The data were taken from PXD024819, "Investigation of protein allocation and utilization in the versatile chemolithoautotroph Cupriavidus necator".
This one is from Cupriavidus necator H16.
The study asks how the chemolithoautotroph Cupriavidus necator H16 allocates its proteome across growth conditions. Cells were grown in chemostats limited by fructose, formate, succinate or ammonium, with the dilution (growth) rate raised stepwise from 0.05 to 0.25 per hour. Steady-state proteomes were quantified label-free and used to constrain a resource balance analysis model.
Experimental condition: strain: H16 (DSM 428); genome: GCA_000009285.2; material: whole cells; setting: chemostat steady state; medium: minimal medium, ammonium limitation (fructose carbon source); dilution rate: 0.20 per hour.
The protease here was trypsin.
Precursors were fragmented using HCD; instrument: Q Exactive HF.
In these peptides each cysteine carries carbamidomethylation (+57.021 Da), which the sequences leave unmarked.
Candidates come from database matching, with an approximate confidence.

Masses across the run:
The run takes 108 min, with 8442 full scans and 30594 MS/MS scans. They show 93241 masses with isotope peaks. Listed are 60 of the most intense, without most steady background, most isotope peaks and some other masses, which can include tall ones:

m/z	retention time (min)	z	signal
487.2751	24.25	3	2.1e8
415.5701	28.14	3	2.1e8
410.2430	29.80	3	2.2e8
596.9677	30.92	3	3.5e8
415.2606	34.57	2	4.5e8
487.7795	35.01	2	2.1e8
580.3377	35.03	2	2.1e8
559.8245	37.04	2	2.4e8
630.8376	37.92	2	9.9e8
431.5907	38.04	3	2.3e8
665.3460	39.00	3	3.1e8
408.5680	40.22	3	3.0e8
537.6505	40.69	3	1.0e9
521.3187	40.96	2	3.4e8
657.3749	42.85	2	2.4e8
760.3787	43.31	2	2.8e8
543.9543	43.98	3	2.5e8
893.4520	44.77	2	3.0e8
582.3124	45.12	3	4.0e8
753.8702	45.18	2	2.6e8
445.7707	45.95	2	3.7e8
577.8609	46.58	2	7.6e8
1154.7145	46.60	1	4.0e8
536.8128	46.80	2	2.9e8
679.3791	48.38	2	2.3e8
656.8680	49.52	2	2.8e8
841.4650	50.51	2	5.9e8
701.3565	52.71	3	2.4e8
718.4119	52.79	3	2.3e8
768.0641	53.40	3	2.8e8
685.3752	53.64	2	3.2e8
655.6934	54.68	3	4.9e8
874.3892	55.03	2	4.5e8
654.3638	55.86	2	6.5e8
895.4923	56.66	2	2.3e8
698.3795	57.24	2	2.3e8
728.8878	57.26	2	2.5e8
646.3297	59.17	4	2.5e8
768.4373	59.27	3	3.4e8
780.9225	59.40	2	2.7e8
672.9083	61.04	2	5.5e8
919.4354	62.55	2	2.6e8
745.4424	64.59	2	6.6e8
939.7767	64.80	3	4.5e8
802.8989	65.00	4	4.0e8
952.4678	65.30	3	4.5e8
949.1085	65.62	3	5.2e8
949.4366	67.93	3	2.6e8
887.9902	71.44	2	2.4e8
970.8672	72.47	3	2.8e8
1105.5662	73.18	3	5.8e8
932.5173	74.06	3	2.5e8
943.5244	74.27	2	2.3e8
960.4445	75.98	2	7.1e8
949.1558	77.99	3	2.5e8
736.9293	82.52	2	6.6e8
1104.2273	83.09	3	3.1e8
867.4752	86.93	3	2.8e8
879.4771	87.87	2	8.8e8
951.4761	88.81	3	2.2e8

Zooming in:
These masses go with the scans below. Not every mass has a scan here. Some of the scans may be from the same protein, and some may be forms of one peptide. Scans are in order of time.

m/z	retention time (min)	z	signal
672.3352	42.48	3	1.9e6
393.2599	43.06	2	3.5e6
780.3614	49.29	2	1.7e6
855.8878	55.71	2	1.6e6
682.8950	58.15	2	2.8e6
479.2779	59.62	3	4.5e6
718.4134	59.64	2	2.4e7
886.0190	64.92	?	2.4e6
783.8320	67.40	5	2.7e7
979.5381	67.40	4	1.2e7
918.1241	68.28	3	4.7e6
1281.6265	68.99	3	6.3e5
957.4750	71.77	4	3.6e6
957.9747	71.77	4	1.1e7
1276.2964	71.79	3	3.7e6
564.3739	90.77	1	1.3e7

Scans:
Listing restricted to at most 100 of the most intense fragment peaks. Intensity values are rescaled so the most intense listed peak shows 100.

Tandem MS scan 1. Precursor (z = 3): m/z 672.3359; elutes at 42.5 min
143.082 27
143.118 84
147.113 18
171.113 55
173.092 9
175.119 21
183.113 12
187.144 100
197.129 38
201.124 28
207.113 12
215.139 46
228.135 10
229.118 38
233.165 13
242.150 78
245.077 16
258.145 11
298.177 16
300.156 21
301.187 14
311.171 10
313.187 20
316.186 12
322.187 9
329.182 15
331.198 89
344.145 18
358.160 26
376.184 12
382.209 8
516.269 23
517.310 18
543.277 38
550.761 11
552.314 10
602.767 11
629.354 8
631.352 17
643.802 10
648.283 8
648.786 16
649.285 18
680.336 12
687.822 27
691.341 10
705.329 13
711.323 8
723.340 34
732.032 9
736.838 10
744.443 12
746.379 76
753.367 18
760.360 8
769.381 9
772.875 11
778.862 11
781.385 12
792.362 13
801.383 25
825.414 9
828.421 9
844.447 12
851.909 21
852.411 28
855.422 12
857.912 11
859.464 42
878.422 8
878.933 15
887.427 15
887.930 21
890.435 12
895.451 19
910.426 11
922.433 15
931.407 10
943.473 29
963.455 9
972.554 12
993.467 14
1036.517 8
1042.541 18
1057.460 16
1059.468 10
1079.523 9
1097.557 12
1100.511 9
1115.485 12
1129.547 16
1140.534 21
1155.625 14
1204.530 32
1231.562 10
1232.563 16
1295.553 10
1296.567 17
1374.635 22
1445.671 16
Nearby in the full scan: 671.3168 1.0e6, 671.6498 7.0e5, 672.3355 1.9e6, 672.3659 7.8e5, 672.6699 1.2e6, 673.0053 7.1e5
Likeliest peptide: AAVATGVAGLFM[Oxidation]ETHPDPSK
Confidence in the match: firm
Source protein: 2-dehydro-3-deoxyphosphooctonate aldolase (kdsA, Q0KCE4)
Peaks accounted for: 143.08 is b2, 147.11 is y1, 228.14 is internal GVA, 242.15 is b3, 258.15 is internal TGV, 313.19 is b4, 329.18 is internal VATG, 331.20 is y3, 543.28 is y5, 552.31 is b7-H2O, 602.77 is y10 2+, 680.34 is y6, 687.82 is y12 2+, 691.34 is y13-CH4SO 2+, 723.34 is y13 2+, 769.38 is y15-CH4SO 2+, 772.88 is y14 2+, 781.39 is y7, 801.38 is y15 2+, 851.91 is y16 2+, 852.41 is y16 2+ M+1, 878.42 is y17-H2O 2+, 887.43 is y17 2+, 887.93 is y17 2+ M+1, 910.43 is y8, 993.47 is y9-CH4SO, 1057.46 is y9, 1140.53 is y10-CH4SO, 1204.53 is y10, 1374.64 is y12, 1445.67 is y13
Likely also present: IDEVFIGSCM[Oxidation]TNIGHFR [z=3] - 175.12 is y1, 229.12 is b2, 322.19 is y2, 358.16 is b3, 516.27 is y4, 629.35 is y5, 844.45 is y7, 1295.55 is y11

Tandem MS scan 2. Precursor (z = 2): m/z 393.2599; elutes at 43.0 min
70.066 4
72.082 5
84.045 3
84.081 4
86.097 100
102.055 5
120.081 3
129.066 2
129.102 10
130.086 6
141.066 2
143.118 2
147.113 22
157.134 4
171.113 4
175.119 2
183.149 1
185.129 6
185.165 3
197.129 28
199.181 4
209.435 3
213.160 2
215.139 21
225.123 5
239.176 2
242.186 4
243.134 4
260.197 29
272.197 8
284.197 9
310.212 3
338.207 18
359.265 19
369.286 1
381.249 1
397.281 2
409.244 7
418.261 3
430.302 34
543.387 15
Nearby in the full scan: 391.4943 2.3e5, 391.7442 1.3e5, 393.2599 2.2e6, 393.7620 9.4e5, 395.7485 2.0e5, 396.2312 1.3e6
Likeliest peptide: ELLAVLK
Confidence in the match: firm
Source protein: 2-dehydro-3-deoxyphosphooctonate aldolase (kdsA, Q0KCE4)
Peaks accounted for: 72.08 is V immonium, 84.05 is E-H2O immonium, 84.08 is K-NH3 immonium, 86.10 is L/I immonium, 102.06 is a1, 129.10 is y1-H2O, 130.09 is y1-NH3, 143.12 is internal AV-CO, 147.11 is y1, 157.13 is internal LA-CO, 171.11 is internal AV, 185.13 is internal LA, 185.17 is internal VL-CO, 213.16 is internal VL, 215.14 is a2, 225.12 is b2-H2O, 242.19 is y2-H2O, 243.13 is b2, 260.20 is y2, 272.20 is y5 2+, 284.20 is internal LAV, 338.21 is b3-H2O, 359.27 is y3, 397.28 is internal LLAV, 409.24 is b4-H2O, 430.30 is y4, 543.39 is y5

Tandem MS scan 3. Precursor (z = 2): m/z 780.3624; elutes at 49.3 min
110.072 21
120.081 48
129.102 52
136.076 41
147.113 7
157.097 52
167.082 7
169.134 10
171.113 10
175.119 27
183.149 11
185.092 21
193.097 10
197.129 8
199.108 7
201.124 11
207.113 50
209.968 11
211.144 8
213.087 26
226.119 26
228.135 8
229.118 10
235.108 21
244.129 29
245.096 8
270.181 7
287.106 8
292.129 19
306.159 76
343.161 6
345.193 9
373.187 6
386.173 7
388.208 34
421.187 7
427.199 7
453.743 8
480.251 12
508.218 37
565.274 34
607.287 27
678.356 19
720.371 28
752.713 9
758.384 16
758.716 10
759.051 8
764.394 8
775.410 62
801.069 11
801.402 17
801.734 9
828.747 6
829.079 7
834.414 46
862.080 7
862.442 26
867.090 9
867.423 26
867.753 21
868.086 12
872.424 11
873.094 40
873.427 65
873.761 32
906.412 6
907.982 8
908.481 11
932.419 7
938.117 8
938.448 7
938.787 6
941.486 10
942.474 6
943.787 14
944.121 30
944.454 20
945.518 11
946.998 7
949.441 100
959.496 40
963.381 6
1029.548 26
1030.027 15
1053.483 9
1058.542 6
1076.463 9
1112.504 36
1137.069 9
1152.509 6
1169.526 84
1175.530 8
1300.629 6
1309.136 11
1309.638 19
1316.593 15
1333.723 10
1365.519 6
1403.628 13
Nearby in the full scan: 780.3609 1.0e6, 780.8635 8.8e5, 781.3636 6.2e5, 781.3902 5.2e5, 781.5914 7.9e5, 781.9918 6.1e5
Likeliest peptide: GVSFGYN[Deamidated]NLVSDMR
Confidence in the match: firm
Source protein: 2-dehydro-3-deoxyphosphooctonate aldolase (kdsA, Q0KCE4)
Peaks accounted for: 120.08 is F immonium, 129.10 is a2, 136.08 is Y immonium, 157.10 is b2, 175.12 is y1, 226.12 is b3-H2O, 244.13 is b3, 292.13 is internal SFG, 306.16 is y2, 343.16 is internal N[Deamidated]NL, 373.19 is b4-H2O, 421.19 is y3, 508.22 is y4, 607.29 is y5, 720.37 is y6, 834.41 is y7, 932.42 is y8-NH3, 949.44 is y8, 1112.50 is y9, 1152.51 is y10-NH3, 1169.53 is y10, 1316.59 is y11, 1403.63 is y12

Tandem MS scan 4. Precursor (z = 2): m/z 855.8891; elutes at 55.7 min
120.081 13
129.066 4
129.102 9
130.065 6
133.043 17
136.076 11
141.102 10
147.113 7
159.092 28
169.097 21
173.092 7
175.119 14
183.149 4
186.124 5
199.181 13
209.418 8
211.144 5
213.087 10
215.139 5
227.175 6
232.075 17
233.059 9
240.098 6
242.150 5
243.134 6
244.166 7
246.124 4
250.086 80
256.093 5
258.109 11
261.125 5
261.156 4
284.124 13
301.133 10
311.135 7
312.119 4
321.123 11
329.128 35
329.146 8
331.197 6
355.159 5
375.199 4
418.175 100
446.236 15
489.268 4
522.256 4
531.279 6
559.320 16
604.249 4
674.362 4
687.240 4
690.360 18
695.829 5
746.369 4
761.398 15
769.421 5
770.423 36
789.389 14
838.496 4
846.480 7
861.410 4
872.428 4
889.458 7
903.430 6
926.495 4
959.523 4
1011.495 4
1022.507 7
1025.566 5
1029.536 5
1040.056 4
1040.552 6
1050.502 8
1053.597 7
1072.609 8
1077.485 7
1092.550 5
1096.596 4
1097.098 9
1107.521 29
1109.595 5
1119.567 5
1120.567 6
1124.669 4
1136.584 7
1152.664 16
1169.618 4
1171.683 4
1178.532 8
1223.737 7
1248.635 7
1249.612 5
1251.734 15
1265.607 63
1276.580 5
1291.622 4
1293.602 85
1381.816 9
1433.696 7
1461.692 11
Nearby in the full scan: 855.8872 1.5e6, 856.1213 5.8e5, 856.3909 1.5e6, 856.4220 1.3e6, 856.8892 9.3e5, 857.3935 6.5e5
Likeliest peptide: RAGFLEDNFGWPACA
Confidence in the match: firm
Source protein: 2-dehydro-3-deoxyphosphooctonate aldolase (kdsA, Q0KCE4)
Peaks accounted for: 120.08 is F immonium, 133.04 is C(cam) immonium, 159.09 is W immonium, 232.08 is y2-H2O, 250.09 is y2, 321.12 is y3, 329.13 is internal PAC, 418.18 is y4, 604.25 is y5, 674.36 is b6, 695.83 is b12 2+, 761.40 is a7, 789.39 is b7, 903.43 is b8, 1022.51 is a9, 1050.50 is b9, 1107.52 is b10, 1265.61 is a11, 1276.58 is b11-NH3, 1293.60 is b11, 1433.70 is a13, 1461.69 is b13

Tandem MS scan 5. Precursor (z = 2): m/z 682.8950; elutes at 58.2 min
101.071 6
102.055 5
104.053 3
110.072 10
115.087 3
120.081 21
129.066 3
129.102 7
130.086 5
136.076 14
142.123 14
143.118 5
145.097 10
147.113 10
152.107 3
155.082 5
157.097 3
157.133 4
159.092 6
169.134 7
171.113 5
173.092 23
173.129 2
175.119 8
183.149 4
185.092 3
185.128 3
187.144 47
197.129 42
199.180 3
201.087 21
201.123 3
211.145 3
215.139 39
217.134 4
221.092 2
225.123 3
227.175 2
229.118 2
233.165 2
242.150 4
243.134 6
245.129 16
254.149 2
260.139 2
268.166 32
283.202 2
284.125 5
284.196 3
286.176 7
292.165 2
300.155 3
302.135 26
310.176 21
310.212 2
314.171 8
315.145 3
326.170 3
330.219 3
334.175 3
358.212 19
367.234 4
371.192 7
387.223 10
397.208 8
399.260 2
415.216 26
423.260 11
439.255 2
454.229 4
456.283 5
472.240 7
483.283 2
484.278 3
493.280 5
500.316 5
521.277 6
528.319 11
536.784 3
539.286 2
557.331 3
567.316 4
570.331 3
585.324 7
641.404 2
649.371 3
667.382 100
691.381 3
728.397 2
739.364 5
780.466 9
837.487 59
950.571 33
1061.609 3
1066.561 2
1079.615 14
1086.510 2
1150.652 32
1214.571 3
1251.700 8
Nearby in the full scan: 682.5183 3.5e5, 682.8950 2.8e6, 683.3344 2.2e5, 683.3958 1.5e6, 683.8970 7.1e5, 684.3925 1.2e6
Likeliest peptide: ITAELGIPFIYK
Confidence in the match: firm
Source protein: 2-dehydro-3-deoxyphosphooctonate aldolase (kdsA, Q0KCE4)
Peaks accounted for: 102.06 is E immonium, 120.08 is F immonium, 129.10 is y1-H2O, 130.09 is y1-NH3, 136.08 is Y immonium, 143.12 is internal LG-CO, 145.10 is internal TA-CO, 147.11 is y1, 155.08 is internal TA-H2O, 171.11 is internal LG, 173.09 is internal TA, 183.15 is internal IP-CO, 187.14 is a2, 197.13 is b2-H2O, 201.09 is internal AE, 211.15 is internal IP, 215.14 is b2, 217.13 is internal PF-CO, 225.12 is internal EL-H2O, 243.13 is internal EL, 245.13 is internal PF, 268.17 is b3-H2O, 284.13 is internal TAE-H2O, 284.20 is internal LGI, 286.18 is b3, 292.17 is y2-H2O, 300.16 is internal ELG, 302.14 is internal TAE, 310.18 is y2, 314.17 is internal AEL, 358.21 is internal IPF, 371.19 is internal AELG, 387.22 is a4, 397.21 is b4-H2O, 415.22 is b4, 423.26 is y3, 521.28 is internal PFIY, 557.33 is a6, 567.32 is b6-H2O, 570.33 is y4, 585.32 is b6, 667.38 is y5, 780.47 is y6, 837.49 is y7, 950.57 is y8, 1061.61 is y9-H2O, 1079.62 is y9, 1150.65 is y10, 1251.70 is y11

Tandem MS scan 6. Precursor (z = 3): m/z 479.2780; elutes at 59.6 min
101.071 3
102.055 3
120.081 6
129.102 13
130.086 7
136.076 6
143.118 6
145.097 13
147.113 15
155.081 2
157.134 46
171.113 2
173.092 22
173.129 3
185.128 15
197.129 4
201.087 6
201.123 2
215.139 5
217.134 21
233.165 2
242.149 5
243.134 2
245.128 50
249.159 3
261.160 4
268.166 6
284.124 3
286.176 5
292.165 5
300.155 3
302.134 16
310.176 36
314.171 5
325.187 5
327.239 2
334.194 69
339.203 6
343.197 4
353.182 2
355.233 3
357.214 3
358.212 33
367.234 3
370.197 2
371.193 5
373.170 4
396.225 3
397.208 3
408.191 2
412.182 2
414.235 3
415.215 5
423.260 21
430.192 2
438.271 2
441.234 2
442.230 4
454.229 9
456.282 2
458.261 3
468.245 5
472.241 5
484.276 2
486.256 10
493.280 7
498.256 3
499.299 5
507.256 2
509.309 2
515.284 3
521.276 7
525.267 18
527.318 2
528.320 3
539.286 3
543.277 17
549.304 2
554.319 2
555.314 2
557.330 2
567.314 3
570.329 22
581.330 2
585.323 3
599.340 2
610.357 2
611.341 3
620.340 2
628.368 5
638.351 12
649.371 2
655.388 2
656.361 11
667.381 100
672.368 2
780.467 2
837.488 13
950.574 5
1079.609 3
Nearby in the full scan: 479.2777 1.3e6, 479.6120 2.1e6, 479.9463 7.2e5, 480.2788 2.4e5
Compared with scan 5, this peptide measures about 71.04 Da heavier. Recurring here: that scan's y2, y3, y4, y5, y6, y7, y8 and y9. Moved by the same mass: that scan's b2 to 286.18 (b3 here), b3 to 357.21 (b4 here), b4 to 486.26 (b5 here), b6 to 656.36 (b7 here).
Likeliest peptide: AITAELGIPFIYK
Confidence in the match: firm
Source protein: 2-dehydro-3-deoxyphosphooctonate aldolase (kdsA, Q0KCE4)
Peaks accounted for: 102.06 is E immonium, 120.08 is F immonium, 129.10 is y1-H2O, 130.09 is y1-NH3, 136.08 is Y immonium, 143.12 is internal LG-CO, 145.10 is internal TA-CO, 147.11 is y1, 155.08 is internal TA-H2O, 157.13 is a2, 171.11 is internal LG, 173.09 is internal TA, 185.13 is b2, 197.13 is internal IT-H2O, 201.09 is internal AE, 215.14 is internal IT, 217.13 is internal PF-CO, 233.17 is internal FI-CO, 243.13 is internal EL, 245.13 is internal PF, 261.16 is internal FI, 268.17 is b3-H2O, 284.12 is internal TAE-H2O, 286.18 is b3, 292.17 is y2-H2O, 300.16 is internal ELG, 302.13 is internal TAE, 310.18 is y2, 314.17 is internal AEL, 334.19 is y5 2+, 339.20 is b4-H2O, 357.21 is b4, 358.21 is internal IPF, 371.19 is internal AELG, 423.26 is y3, 458.26 is a5, 468.25 is b5-H2O, 486.26 is b5, 521.28 is internal PFIY, 567.31 is y10-NH3 2+, 570.33 is y4, 581.33 is b6-H2O, 599.34 is b6, 628.37 is a7, 638.35 is b7-H2O, 656.36 is b7, 667.38 is y5, 780.47 is y6, 837.49 is y7, 950.57 is y8, 1079.61 is y9

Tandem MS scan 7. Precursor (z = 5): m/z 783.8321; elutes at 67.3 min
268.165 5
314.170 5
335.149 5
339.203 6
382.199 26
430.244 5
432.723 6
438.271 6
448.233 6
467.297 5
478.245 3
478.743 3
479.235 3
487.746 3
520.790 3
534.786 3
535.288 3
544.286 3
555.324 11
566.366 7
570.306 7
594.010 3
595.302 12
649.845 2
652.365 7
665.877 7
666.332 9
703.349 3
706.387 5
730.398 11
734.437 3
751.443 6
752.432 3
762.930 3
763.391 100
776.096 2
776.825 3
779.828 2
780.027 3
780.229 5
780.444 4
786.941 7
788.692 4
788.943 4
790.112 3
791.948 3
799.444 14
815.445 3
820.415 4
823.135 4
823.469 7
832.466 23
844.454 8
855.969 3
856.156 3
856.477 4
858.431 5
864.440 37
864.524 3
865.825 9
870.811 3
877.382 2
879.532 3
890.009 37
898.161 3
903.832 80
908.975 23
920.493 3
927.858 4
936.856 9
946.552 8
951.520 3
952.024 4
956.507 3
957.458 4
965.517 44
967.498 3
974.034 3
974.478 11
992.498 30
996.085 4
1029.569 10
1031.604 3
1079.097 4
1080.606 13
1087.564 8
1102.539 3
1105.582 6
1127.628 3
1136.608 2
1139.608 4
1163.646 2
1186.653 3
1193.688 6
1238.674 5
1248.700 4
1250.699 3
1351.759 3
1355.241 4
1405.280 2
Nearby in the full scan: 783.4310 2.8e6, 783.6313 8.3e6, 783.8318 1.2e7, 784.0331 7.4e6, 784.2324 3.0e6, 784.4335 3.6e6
Likeliest peptide: REIGVPVLTDIHEIDEIKPVAAVVDVLQTPAFLCR selected as M+2
Confidence in the match: firm
Source protein: 2-dehydro-3-deoxyphosphooctonate aldolase (kdsA, Q0KCE4)
Peaks accounted for: 268.17 is internal PVA, 314.17 is internal VVD, 335.15 is y2, 339.20 is internal PVAA, 382.20 is y6 2+, 432.72 is y7 2+, 438.27 is internal PVAAV, 448.23 is y3, 487.75 is y8-H2O 2+, 544.29 is y9-H2O 2+, 555.32 is b5, 595.30 is y4, 665.88 is b12 2+, 666.33 is y5, 730.40 is b13 2+, 751.44 is b7, 763.39 is y6, 779.83 is parent-H2O 5+, 780.03 is parent-NH3 5+, 780.23 is parent-NH3 5+ M+1, 786.94 is b14 2+, 799.44 is b22 3+, 832.47 is b23 3+, 844.45 is b15 2+, 864.44 is y7, 864.52 is b8, 903.83 is b25 3+, 908.98 is b16 2+, 936.86 is b26 3+, 956.51 is b17-H2O 2+, 965.52 is b17 2+, 974.48 is y8-H2O, 992.50 is y8, 1029.57 is b18 2+, 1080.61 is b10, 1087.56 is y9-H2O, 1105.58 is y9, 1127.63 is b20 2+, 1193.69 is b11, 1355.24 is b25 2+

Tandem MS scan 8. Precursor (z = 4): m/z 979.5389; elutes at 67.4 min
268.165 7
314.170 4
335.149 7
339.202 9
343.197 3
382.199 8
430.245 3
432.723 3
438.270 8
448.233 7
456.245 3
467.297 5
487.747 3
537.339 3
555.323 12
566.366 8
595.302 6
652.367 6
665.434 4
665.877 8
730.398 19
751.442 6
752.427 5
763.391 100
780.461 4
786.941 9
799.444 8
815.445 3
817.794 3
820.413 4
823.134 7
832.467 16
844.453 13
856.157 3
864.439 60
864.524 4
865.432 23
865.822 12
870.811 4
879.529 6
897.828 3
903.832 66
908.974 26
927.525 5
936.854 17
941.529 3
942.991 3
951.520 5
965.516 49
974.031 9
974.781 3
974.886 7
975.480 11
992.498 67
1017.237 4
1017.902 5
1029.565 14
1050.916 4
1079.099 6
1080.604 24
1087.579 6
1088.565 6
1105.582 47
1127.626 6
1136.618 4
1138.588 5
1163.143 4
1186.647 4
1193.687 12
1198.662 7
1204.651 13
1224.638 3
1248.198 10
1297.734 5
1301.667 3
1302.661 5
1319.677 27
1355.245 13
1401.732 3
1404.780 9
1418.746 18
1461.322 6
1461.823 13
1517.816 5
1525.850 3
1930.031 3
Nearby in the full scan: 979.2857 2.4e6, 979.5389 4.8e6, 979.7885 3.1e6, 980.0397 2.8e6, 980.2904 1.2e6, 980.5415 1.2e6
Likeliest peptide: REIGVPVLTDIHEIDEIKPVAAVVDVLQTPAFLCR selected as M+2
Confidence in the match: firm
Source protein: 2-dehydro-3-deoxyphosphooctonate aldolase (kdsA, Q0KCE4)
Peaks accounted for: 268.17 is internal PVA, 314.17 is internal VVD, 335.15 is y2, 339.20 is internal PVAA, 343.20 is internal LQT, 382.20 is y6 2+, 432.72 is y7 2+, 438.27 is internal PVAAV, 448.23 is y3, 456.25 is internal DVLQ, 487.75 is y8-H2O 2+, 537.34 is internal PVAAVV, 555.32 is b5, 595.30 is y4, 665.88 is b12 2+, 730.40 is b13 2+, 751.44 is b7, 763.39 is y6, 786.94 is b14 2+, 799.44 is b22 3+, 832.47 is b23 3+, 844.45 is b15 2+, 864.44 is y7, 864.52 is b8, 903.83 is b25 3+, 908.97 is b16 2+, 936.85 is b26 3+, 965.52 is b17 2+, 974.78 is parent-NH3 4+, 975.48 is y8-NH3, 992.50 is y8, 1017.24 is b28 3+, 1029.57 is b18 2+, 1050.92 is b29 3+, 1080.60 is b10, 1087.58 is y9-H2O, 1088.57 is y9-NH3, 1105.58 is y9, 1127.63 is b20 2+, 1163.14 is b21 2+, 1186.65 is y10-H2O, 1193.69 is b11, 1198.66 is b22 2+, 1204.65 is y10, 1248.20 is b23 2+, 1297.73 is b24 2+, 1301.67 is y11-H2O, 1302.66 is y11-NH3, 1319.68 is y11, 1355.25 is b25 2+, 1404.78 is b26 2+, 1418.75 is y12, 1461.32 is b27 2+, 1461.82 is b27 2+ M+1, 1517.82 is y13, 1930.03 is b17

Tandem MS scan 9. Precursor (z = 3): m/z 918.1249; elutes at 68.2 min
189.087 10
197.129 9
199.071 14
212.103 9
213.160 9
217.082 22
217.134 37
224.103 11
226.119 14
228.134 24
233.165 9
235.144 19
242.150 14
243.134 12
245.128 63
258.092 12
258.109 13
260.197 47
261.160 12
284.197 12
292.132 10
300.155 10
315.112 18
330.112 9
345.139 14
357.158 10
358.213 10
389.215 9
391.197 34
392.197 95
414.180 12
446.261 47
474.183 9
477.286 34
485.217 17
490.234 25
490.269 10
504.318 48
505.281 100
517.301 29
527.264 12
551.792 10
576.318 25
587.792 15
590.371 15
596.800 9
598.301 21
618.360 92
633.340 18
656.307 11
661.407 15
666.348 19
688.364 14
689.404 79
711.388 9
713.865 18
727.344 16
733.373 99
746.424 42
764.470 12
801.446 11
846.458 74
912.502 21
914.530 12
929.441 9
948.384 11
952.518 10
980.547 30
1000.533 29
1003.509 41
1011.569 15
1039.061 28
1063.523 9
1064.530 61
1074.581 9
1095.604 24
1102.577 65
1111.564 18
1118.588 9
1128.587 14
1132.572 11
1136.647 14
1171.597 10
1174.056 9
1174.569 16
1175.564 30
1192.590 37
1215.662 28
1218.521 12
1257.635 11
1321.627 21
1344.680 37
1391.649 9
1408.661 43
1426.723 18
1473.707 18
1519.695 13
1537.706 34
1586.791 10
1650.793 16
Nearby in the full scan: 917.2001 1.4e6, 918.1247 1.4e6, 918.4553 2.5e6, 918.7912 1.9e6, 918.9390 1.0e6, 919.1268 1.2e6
Likeliest peptide: PFFLIAGPCVIESEQM[Oxidation]ALDTAGELK
Confidence in the match: firm
Source protein: 2-dehydro-3-deoxyphosphooctonate aldolase (kdsA, Q0KCE4)
Peaks accounted for: 189.09 is internal ES-CO, 199.07 is internal ES-H2O, 213.16 is internal VI, 217.08 is internal ES, 217.13 is a2, 226.12 is internal AGP, 233.17 is internal FL-CO, 242.15 is internal IAG, 243.13 is internal IE, 245.13 is b2, 258.09 is internal PC, 258.11 is internal EQ, 260.20 is y2, 261.16 is internal FL, 300.16 is internal ALD, 315.11 is internal GPC, 345.14 is internal SEQ, 357.16 is internal PCV, 392.20 is b3, 414.18 is internal GPCV, 446.26 is y4, 474.18 is internal ESEQ, 477.29 is a4, 505.28 is b4, 517.30 is y5, 587.79 is y11-H2O 2+, 590.37 is a5, 596.80 is y11 2+, 618.36 is b5, 661.41 is a6, 689.40 is b6, 733.37 is y7, 746.42 is b7, 846.46 is y8, 1000.53 is y10-CH4SO, 1003.51 is b9, 1064.53 is y10, 1074.58 is a10, 1102.58 is b10, 1128.59 is y11-CH4SO, 1174.57 is y11-H2O, 1175.56 is y11-NH3, 1192.59 is y11, 1215.66 is b11, 1257.64 is y12-CH4SO, 1321.63 is y12, 1391.65 is y13-NH3, 1408.66 is y13, 1473.71 is y14-CH4SO, 1519.70 is y14-H2O, 1537.71 is y14, 1586.79 is y15-CH4SO, 1650.79 is y15

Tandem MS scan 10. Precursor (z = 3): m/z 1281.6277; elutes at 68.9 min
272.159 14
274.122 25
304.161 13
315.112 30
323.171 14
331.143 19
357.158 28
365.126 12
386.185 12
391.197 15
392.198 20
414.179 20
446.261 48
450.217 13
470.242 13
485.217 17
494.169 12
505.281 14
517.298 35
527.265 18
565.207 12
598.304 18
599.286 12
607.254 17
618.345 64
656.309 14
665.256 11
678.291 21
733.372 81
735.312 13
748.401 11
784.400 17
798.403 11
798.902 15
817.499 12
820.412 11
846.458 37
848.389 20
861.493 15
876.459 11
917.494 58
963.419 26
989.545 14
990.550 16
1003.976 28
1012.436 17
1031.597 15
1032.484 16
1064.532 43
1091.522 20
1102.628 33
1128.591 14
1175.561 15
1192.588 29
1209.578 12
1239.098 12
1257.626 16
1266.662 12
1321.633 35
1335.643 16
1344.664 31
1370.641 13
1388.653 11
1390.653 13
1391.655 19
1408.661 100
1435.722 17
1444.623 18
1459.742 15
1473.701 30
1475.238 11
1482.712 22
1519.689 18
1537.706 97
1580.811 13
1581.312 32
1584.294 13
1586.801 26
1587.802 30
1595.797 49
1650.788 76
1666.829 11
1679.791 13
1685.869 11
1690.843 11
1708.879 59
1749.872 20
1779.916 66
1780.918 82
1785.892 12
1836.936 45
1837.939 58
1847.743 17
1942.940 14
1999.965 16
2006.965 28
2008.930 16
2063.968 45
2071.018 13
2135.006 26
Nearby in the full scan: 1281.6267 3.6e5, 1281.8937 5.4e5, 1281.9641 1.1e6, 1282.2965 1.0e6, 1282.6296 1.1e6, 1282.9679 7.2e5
Relative to scan 9, this peptide measures about 1090.51 Da heavier. Recurring here: scan 9's y7, y8, y10, y11, y12, y13, y14 and y15. Shifted by that mass: that scan's b2 to 1335.64 (b12 here), b3 to 1482.71 (b13 here), b4 to 1595.80 (b14 here), b5 to 1708.88 (b15 here), b6 to 1779.92 (b16 here).
Likeliest peptide: LCGFEAGLDKPFFLIAGPCVIESEQM[Oxidation]ALDTAGELK
Confidence in the match: firm
Source protein: 2-dehydro-3-deoxyphosphooctonate aldolase (kdsA, Q0KCE4)
Peaks accounted for: 274.12 is b2, 315.11 is internal GPC, 331.14 is b3, 357.16 is internal PCV, 365.13 is internal CGF, 392.20 is internal PFF, 414.18 is internal GPCV, 446.26 is y4, 470.24 is internal PCVI, 494.17 is internal CGFE, 505.28 is internal PFFL, 517.30 is y5, 599.29 is internal PCVIE, 607.25 is b5, 618.35 is y6, 678.29 is b6, 733.37 is y7, 735.31 is b7, 798.40 is b14 2+, 798.90 is b14 2+ M+1, 846.46 is y8, 917.49 is y9, 963.42 is b9, 1003.98 is y18 2+, 1032.48 is y19 2+, 1064.53 is y10, 1091.52 is b10, 1128.59 is y11-CH4SO, 1175.56 is y11-NH3, 1192.59 is y11, 1257.63 is y12-CH4SO, 1321.63 is y12, 1335.64 is b12, 1344.66 is y13-CH4SO, 1390.65 is y13-H2O, 1391.66 is y13-H2O M+1, 1408.66 is y13, 1473.70 is y14-CH4SO, 1482.71 is b13, 1519.69 is y14-H2O, 1537.71 is y14, 1586.80 is y15-CH4SO, 1587.80 is y15-CH4SO M+1, 1595.80 is b14, 1650.79 is y15, 1685.87 is y16-CH4SO, 1708.88 is b15, 1749.87 is y16, 1779.92 is b16, 1780.92 is b16 M+1, 1836.94 is b17, 1837.94 is b17 M+1, 1942.94 is y18-CH4SO, 1999.97 is y19-CH4SO, 2063.97 is y19, 2135.01 is y20

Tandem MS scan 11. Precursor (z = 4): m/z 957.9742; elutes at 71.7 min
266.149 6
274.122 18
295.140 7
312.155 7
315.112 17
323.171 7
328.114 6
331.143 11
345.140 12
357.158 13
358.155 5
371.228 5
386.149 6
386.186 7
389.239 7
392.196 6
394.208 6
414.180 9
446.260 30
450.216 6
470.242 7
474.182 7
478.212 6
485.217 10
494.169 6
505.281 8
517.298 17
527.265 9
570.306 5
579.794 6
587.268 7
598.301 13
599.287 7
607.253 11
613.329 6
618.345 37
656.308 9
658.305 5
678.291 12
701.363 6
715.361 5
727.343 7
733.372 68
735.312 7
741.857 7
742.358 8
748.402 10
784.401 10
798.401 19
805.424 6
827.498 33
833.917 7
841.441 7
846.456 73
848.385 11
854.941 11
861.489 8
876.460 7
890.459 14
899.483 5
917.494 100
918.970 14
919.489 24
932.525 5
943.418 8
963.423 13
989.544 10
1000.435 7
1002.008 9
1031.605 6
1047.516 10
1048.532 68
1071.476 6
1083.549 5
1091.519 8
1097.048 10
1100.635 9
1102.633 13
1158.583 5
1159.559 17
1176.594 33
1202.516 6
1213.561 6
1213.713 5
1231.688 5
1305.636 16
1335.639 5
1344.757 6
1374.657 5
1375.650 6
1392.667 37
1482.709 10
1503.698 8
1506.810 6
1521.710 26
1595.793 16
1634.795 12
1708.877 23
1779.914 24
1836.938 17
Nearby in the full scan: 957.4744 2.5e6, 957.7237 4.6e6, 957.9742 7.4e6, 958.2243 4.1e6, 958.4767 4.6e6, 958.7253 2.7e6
Likeliest peptide: LCGFEAGLDKPFFLIAGPCVIESEQMALDTAGELK selected as M+2
Confidence in the match: firm
Source protein: 2-dehydro-3-deoxyphosphooctonate aldolase (kdsA, Q0KCE4)
Peaks accounted for: 274.12 is b2, 315.11 is internal GPC, 331.14 is b3, 345.14 is internal SEQ, 357.16 is internal PCV, 371.23 is y3-H2O, 386.15 is internal AGPC, 389.24 is y3, 392.20 is internal PFF, 414.18 is internal GPCV, 446.26 is y4, 450.22 is a4, 470.24 is internal PCVI, 474.18 is internal ESEQ, 478.21 is b4, 494.17 is internal CGFE, 505.28 is internal PFFL, 517.30 is y5, 579.79 is y11-H2O 2+, 599.29 is internal PCVIE, 607.25 is b5, 618.35 is y6, 678.29 is b6, 715.36 is y7-H2O, 733.37 is y7, 735.31 is b7, 741.86 is b13 2+, 742.36 is b13 2+ M+1, 798.40 is b14 2+, 846.46 is y8, 854.94 is b15 2+, 890.46 is b16 2+, 899.48 is y9-H2O, 917.49 is y9, 918.97 is b17 2+, 963.42 is b9, 1047.52 is b19 2+, 1048.53 is y10, 1091.52 is b10, 1097.05 is b20 2+, 1158.58 is y11-H2O, 1159.56 is y11-NH3, 1176.59 is y11, 1305.64 is y12, 1335.64 is b12, 1374.66 is y13-H2O, 1375.65 is y13-NH3, 1392.67 is y13, 1482.71 is b13, 1503.70 is y14-H2O, 1521.71 is y14, 1595.79 is b14, 1634.80 is y15, 1708.88 is b15, 1779.91 is b16, 1836.94 is b17

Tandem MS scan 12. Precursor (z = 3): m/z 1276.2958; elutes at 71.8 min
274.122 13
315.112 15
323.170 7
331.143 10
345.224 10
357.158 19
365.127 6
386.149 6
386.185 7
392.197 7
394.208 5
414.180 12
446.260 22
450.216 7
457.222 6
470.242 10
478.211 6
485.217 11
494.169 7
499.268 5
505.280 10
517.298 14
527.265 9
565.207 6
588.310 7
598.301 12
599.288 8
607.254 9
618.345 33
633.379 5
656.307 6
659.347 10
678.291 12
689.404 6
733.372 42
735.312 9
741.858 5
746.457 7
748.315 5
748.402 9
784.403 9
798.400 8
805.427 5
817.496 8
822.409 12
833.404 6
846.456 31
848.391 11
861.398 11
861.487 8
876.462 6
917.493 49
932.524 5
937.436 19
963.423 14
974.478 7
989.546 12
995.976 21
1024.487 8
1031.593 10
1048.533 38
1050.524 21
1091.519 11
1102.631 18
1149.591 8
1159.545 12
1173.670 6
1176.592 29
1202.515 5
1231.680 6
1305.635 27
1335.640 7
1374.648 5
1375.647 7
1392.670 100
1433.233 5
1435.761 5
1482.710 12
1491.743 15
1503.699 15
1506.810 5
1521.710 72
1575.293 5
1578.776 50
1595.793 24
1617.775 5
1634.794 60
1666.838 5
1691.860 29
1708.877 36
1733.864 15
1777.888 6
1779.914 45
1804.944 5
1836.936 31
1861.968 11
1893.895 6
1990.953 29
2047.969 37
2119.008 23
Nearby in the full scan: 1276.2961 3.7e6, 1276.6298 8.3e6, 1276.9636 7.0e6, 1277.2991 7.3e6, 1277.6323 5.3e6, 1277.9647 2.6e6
Relative to scan 10, the neutral mass is about 16.00 Da lighter. The peaks in common include that scan's b16, b17, y4, y5, y6, y7, y8 and y9. Moved by the same mass: scan 10's y10 to 1048.53, y11 to 1176.59, y12 to 1305.64, y13 to 1392.67, y14 to 1521.71.
Likeliest peptide: LCGFEAGLDKPFFLIAGPCVIESEQMALDTAGELK
Confidence in the match: firm
Source protein: 2-dehydro-3-deoxyphosphooctonate aldolase (kdsA, Q0KCE4)
Peaks accounted for: 274.12 is b2, 315.11 is internal GPC, 331.14 is b3, 357.16 is internal PCV, 365.13 is internal CGF, 386.15 is internal AGPC, 392.20 is internal PFF, 414.18 is internal GPCV, 446.26 is y4, 450.22 is a4, 470.24 is internal PCVI, 478.21 is b4, 494.17 is internal CGFE, 505.28 is internal PFFL, 517.30 is y5, 599.29 is internal PCVIE, 607.25 is b5, 618.35 is y6, 678.29 is b6, 689.40 is internal PFFLIA, 733.37 is y7, 735.31 is b7, 741.86 is b13 2+, 798.40 is b14 2+, 846.46 is y8, 848.39 is b8, 917.49 is y9, 963.42 is b9, 995.98 is y18 2+, 1024.49 is y19 2+, 1048.53 is y10, 1091.52 is b10, 1176.59 is y11, 1305.64 is y12, 1335.64 is b12, 1374.65 is y13-H2O, 1375.65 is y13-NH3, 1392.67 is y13, 1482.71 is b13, 1503.70 is y14-H2O, 1521.71 is y14, 1575.29 is y29 2+, 1578.78 is b14-NH3, 1595.79 is b14, 1617.78 is y15-NH3, 1634.79 is y15, 1666.84 is y31-NH3 2+, 1691.86 is b15-NH3, 1708.88 is b15, 1733.86 is y16, 1779.91 is b16, 1836.94 is b17, 1893.90 is y17, 1990.95 is y18, 2047.97 is y19, 2119.01 is y20

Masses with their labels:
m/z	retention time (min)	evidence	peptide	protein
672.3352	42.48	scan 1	AAVATGVAGLFM[Oxidation]ETHPDPSK	kdsA
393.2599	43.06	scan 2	ELLAVLK	kdsA
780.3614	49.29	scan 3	GVSFGYN[Deamidated]NLVSDMR	kdsA
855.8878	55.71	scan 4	RAGFLEDNFGWPACA	kdsA
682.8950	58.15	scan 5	ITAELGIPFIYK	kdsA
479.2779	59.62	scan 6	AITAELGIPFIYK	kdsA
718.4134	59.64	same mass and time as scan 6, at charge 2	AITAELGIPFIYK	kdsA
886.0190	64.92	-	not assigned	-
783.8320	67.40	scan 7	REIGVPVLTDIHEIDEIKPVAAVVDVLQTPAFLCR selected as M+2	kdsA
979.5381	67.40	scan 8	REIGVPVLTDIHEIDEIKPVAAVVDVLQTPAFLCR selected as M+2	kdsA
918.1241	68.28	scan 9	PFFLIAGPCVIESEQM[Oxidation]ALDTAGELK	kdsA
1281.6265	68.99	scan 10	LCGFEAGLDKPFFLIAGPCVIESEQM[Oxidation]ALDTAGELK	kdsA
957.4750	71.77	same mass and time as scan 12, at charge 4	LCGFEAGLDKPFFLIAGPCVIESEQMALDTAGELK	kdsA
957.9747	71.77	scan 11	LCGFEAGLDKPFFLIAGPCVIESEQMALDTAGELK selected as M+2	kdsA
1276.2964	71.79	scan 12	LCGFEAGLDKPFFLIAGPCVIESEQMALDTAGELK	kdsA
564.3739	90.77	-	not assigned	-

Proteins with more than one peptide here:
- Scans 1, 2, 3, 4, 5, 6, 7, 8, 9, 10, 11 and 12: 9 peptides of 2-dehydro-3-deoxyphosphooctonate aldolase (kdsA, Q0KCE4). These scans cover residues 3-50, 81-115, 170-183, 226-245, 261-267 and 275-289 of its 289 residues.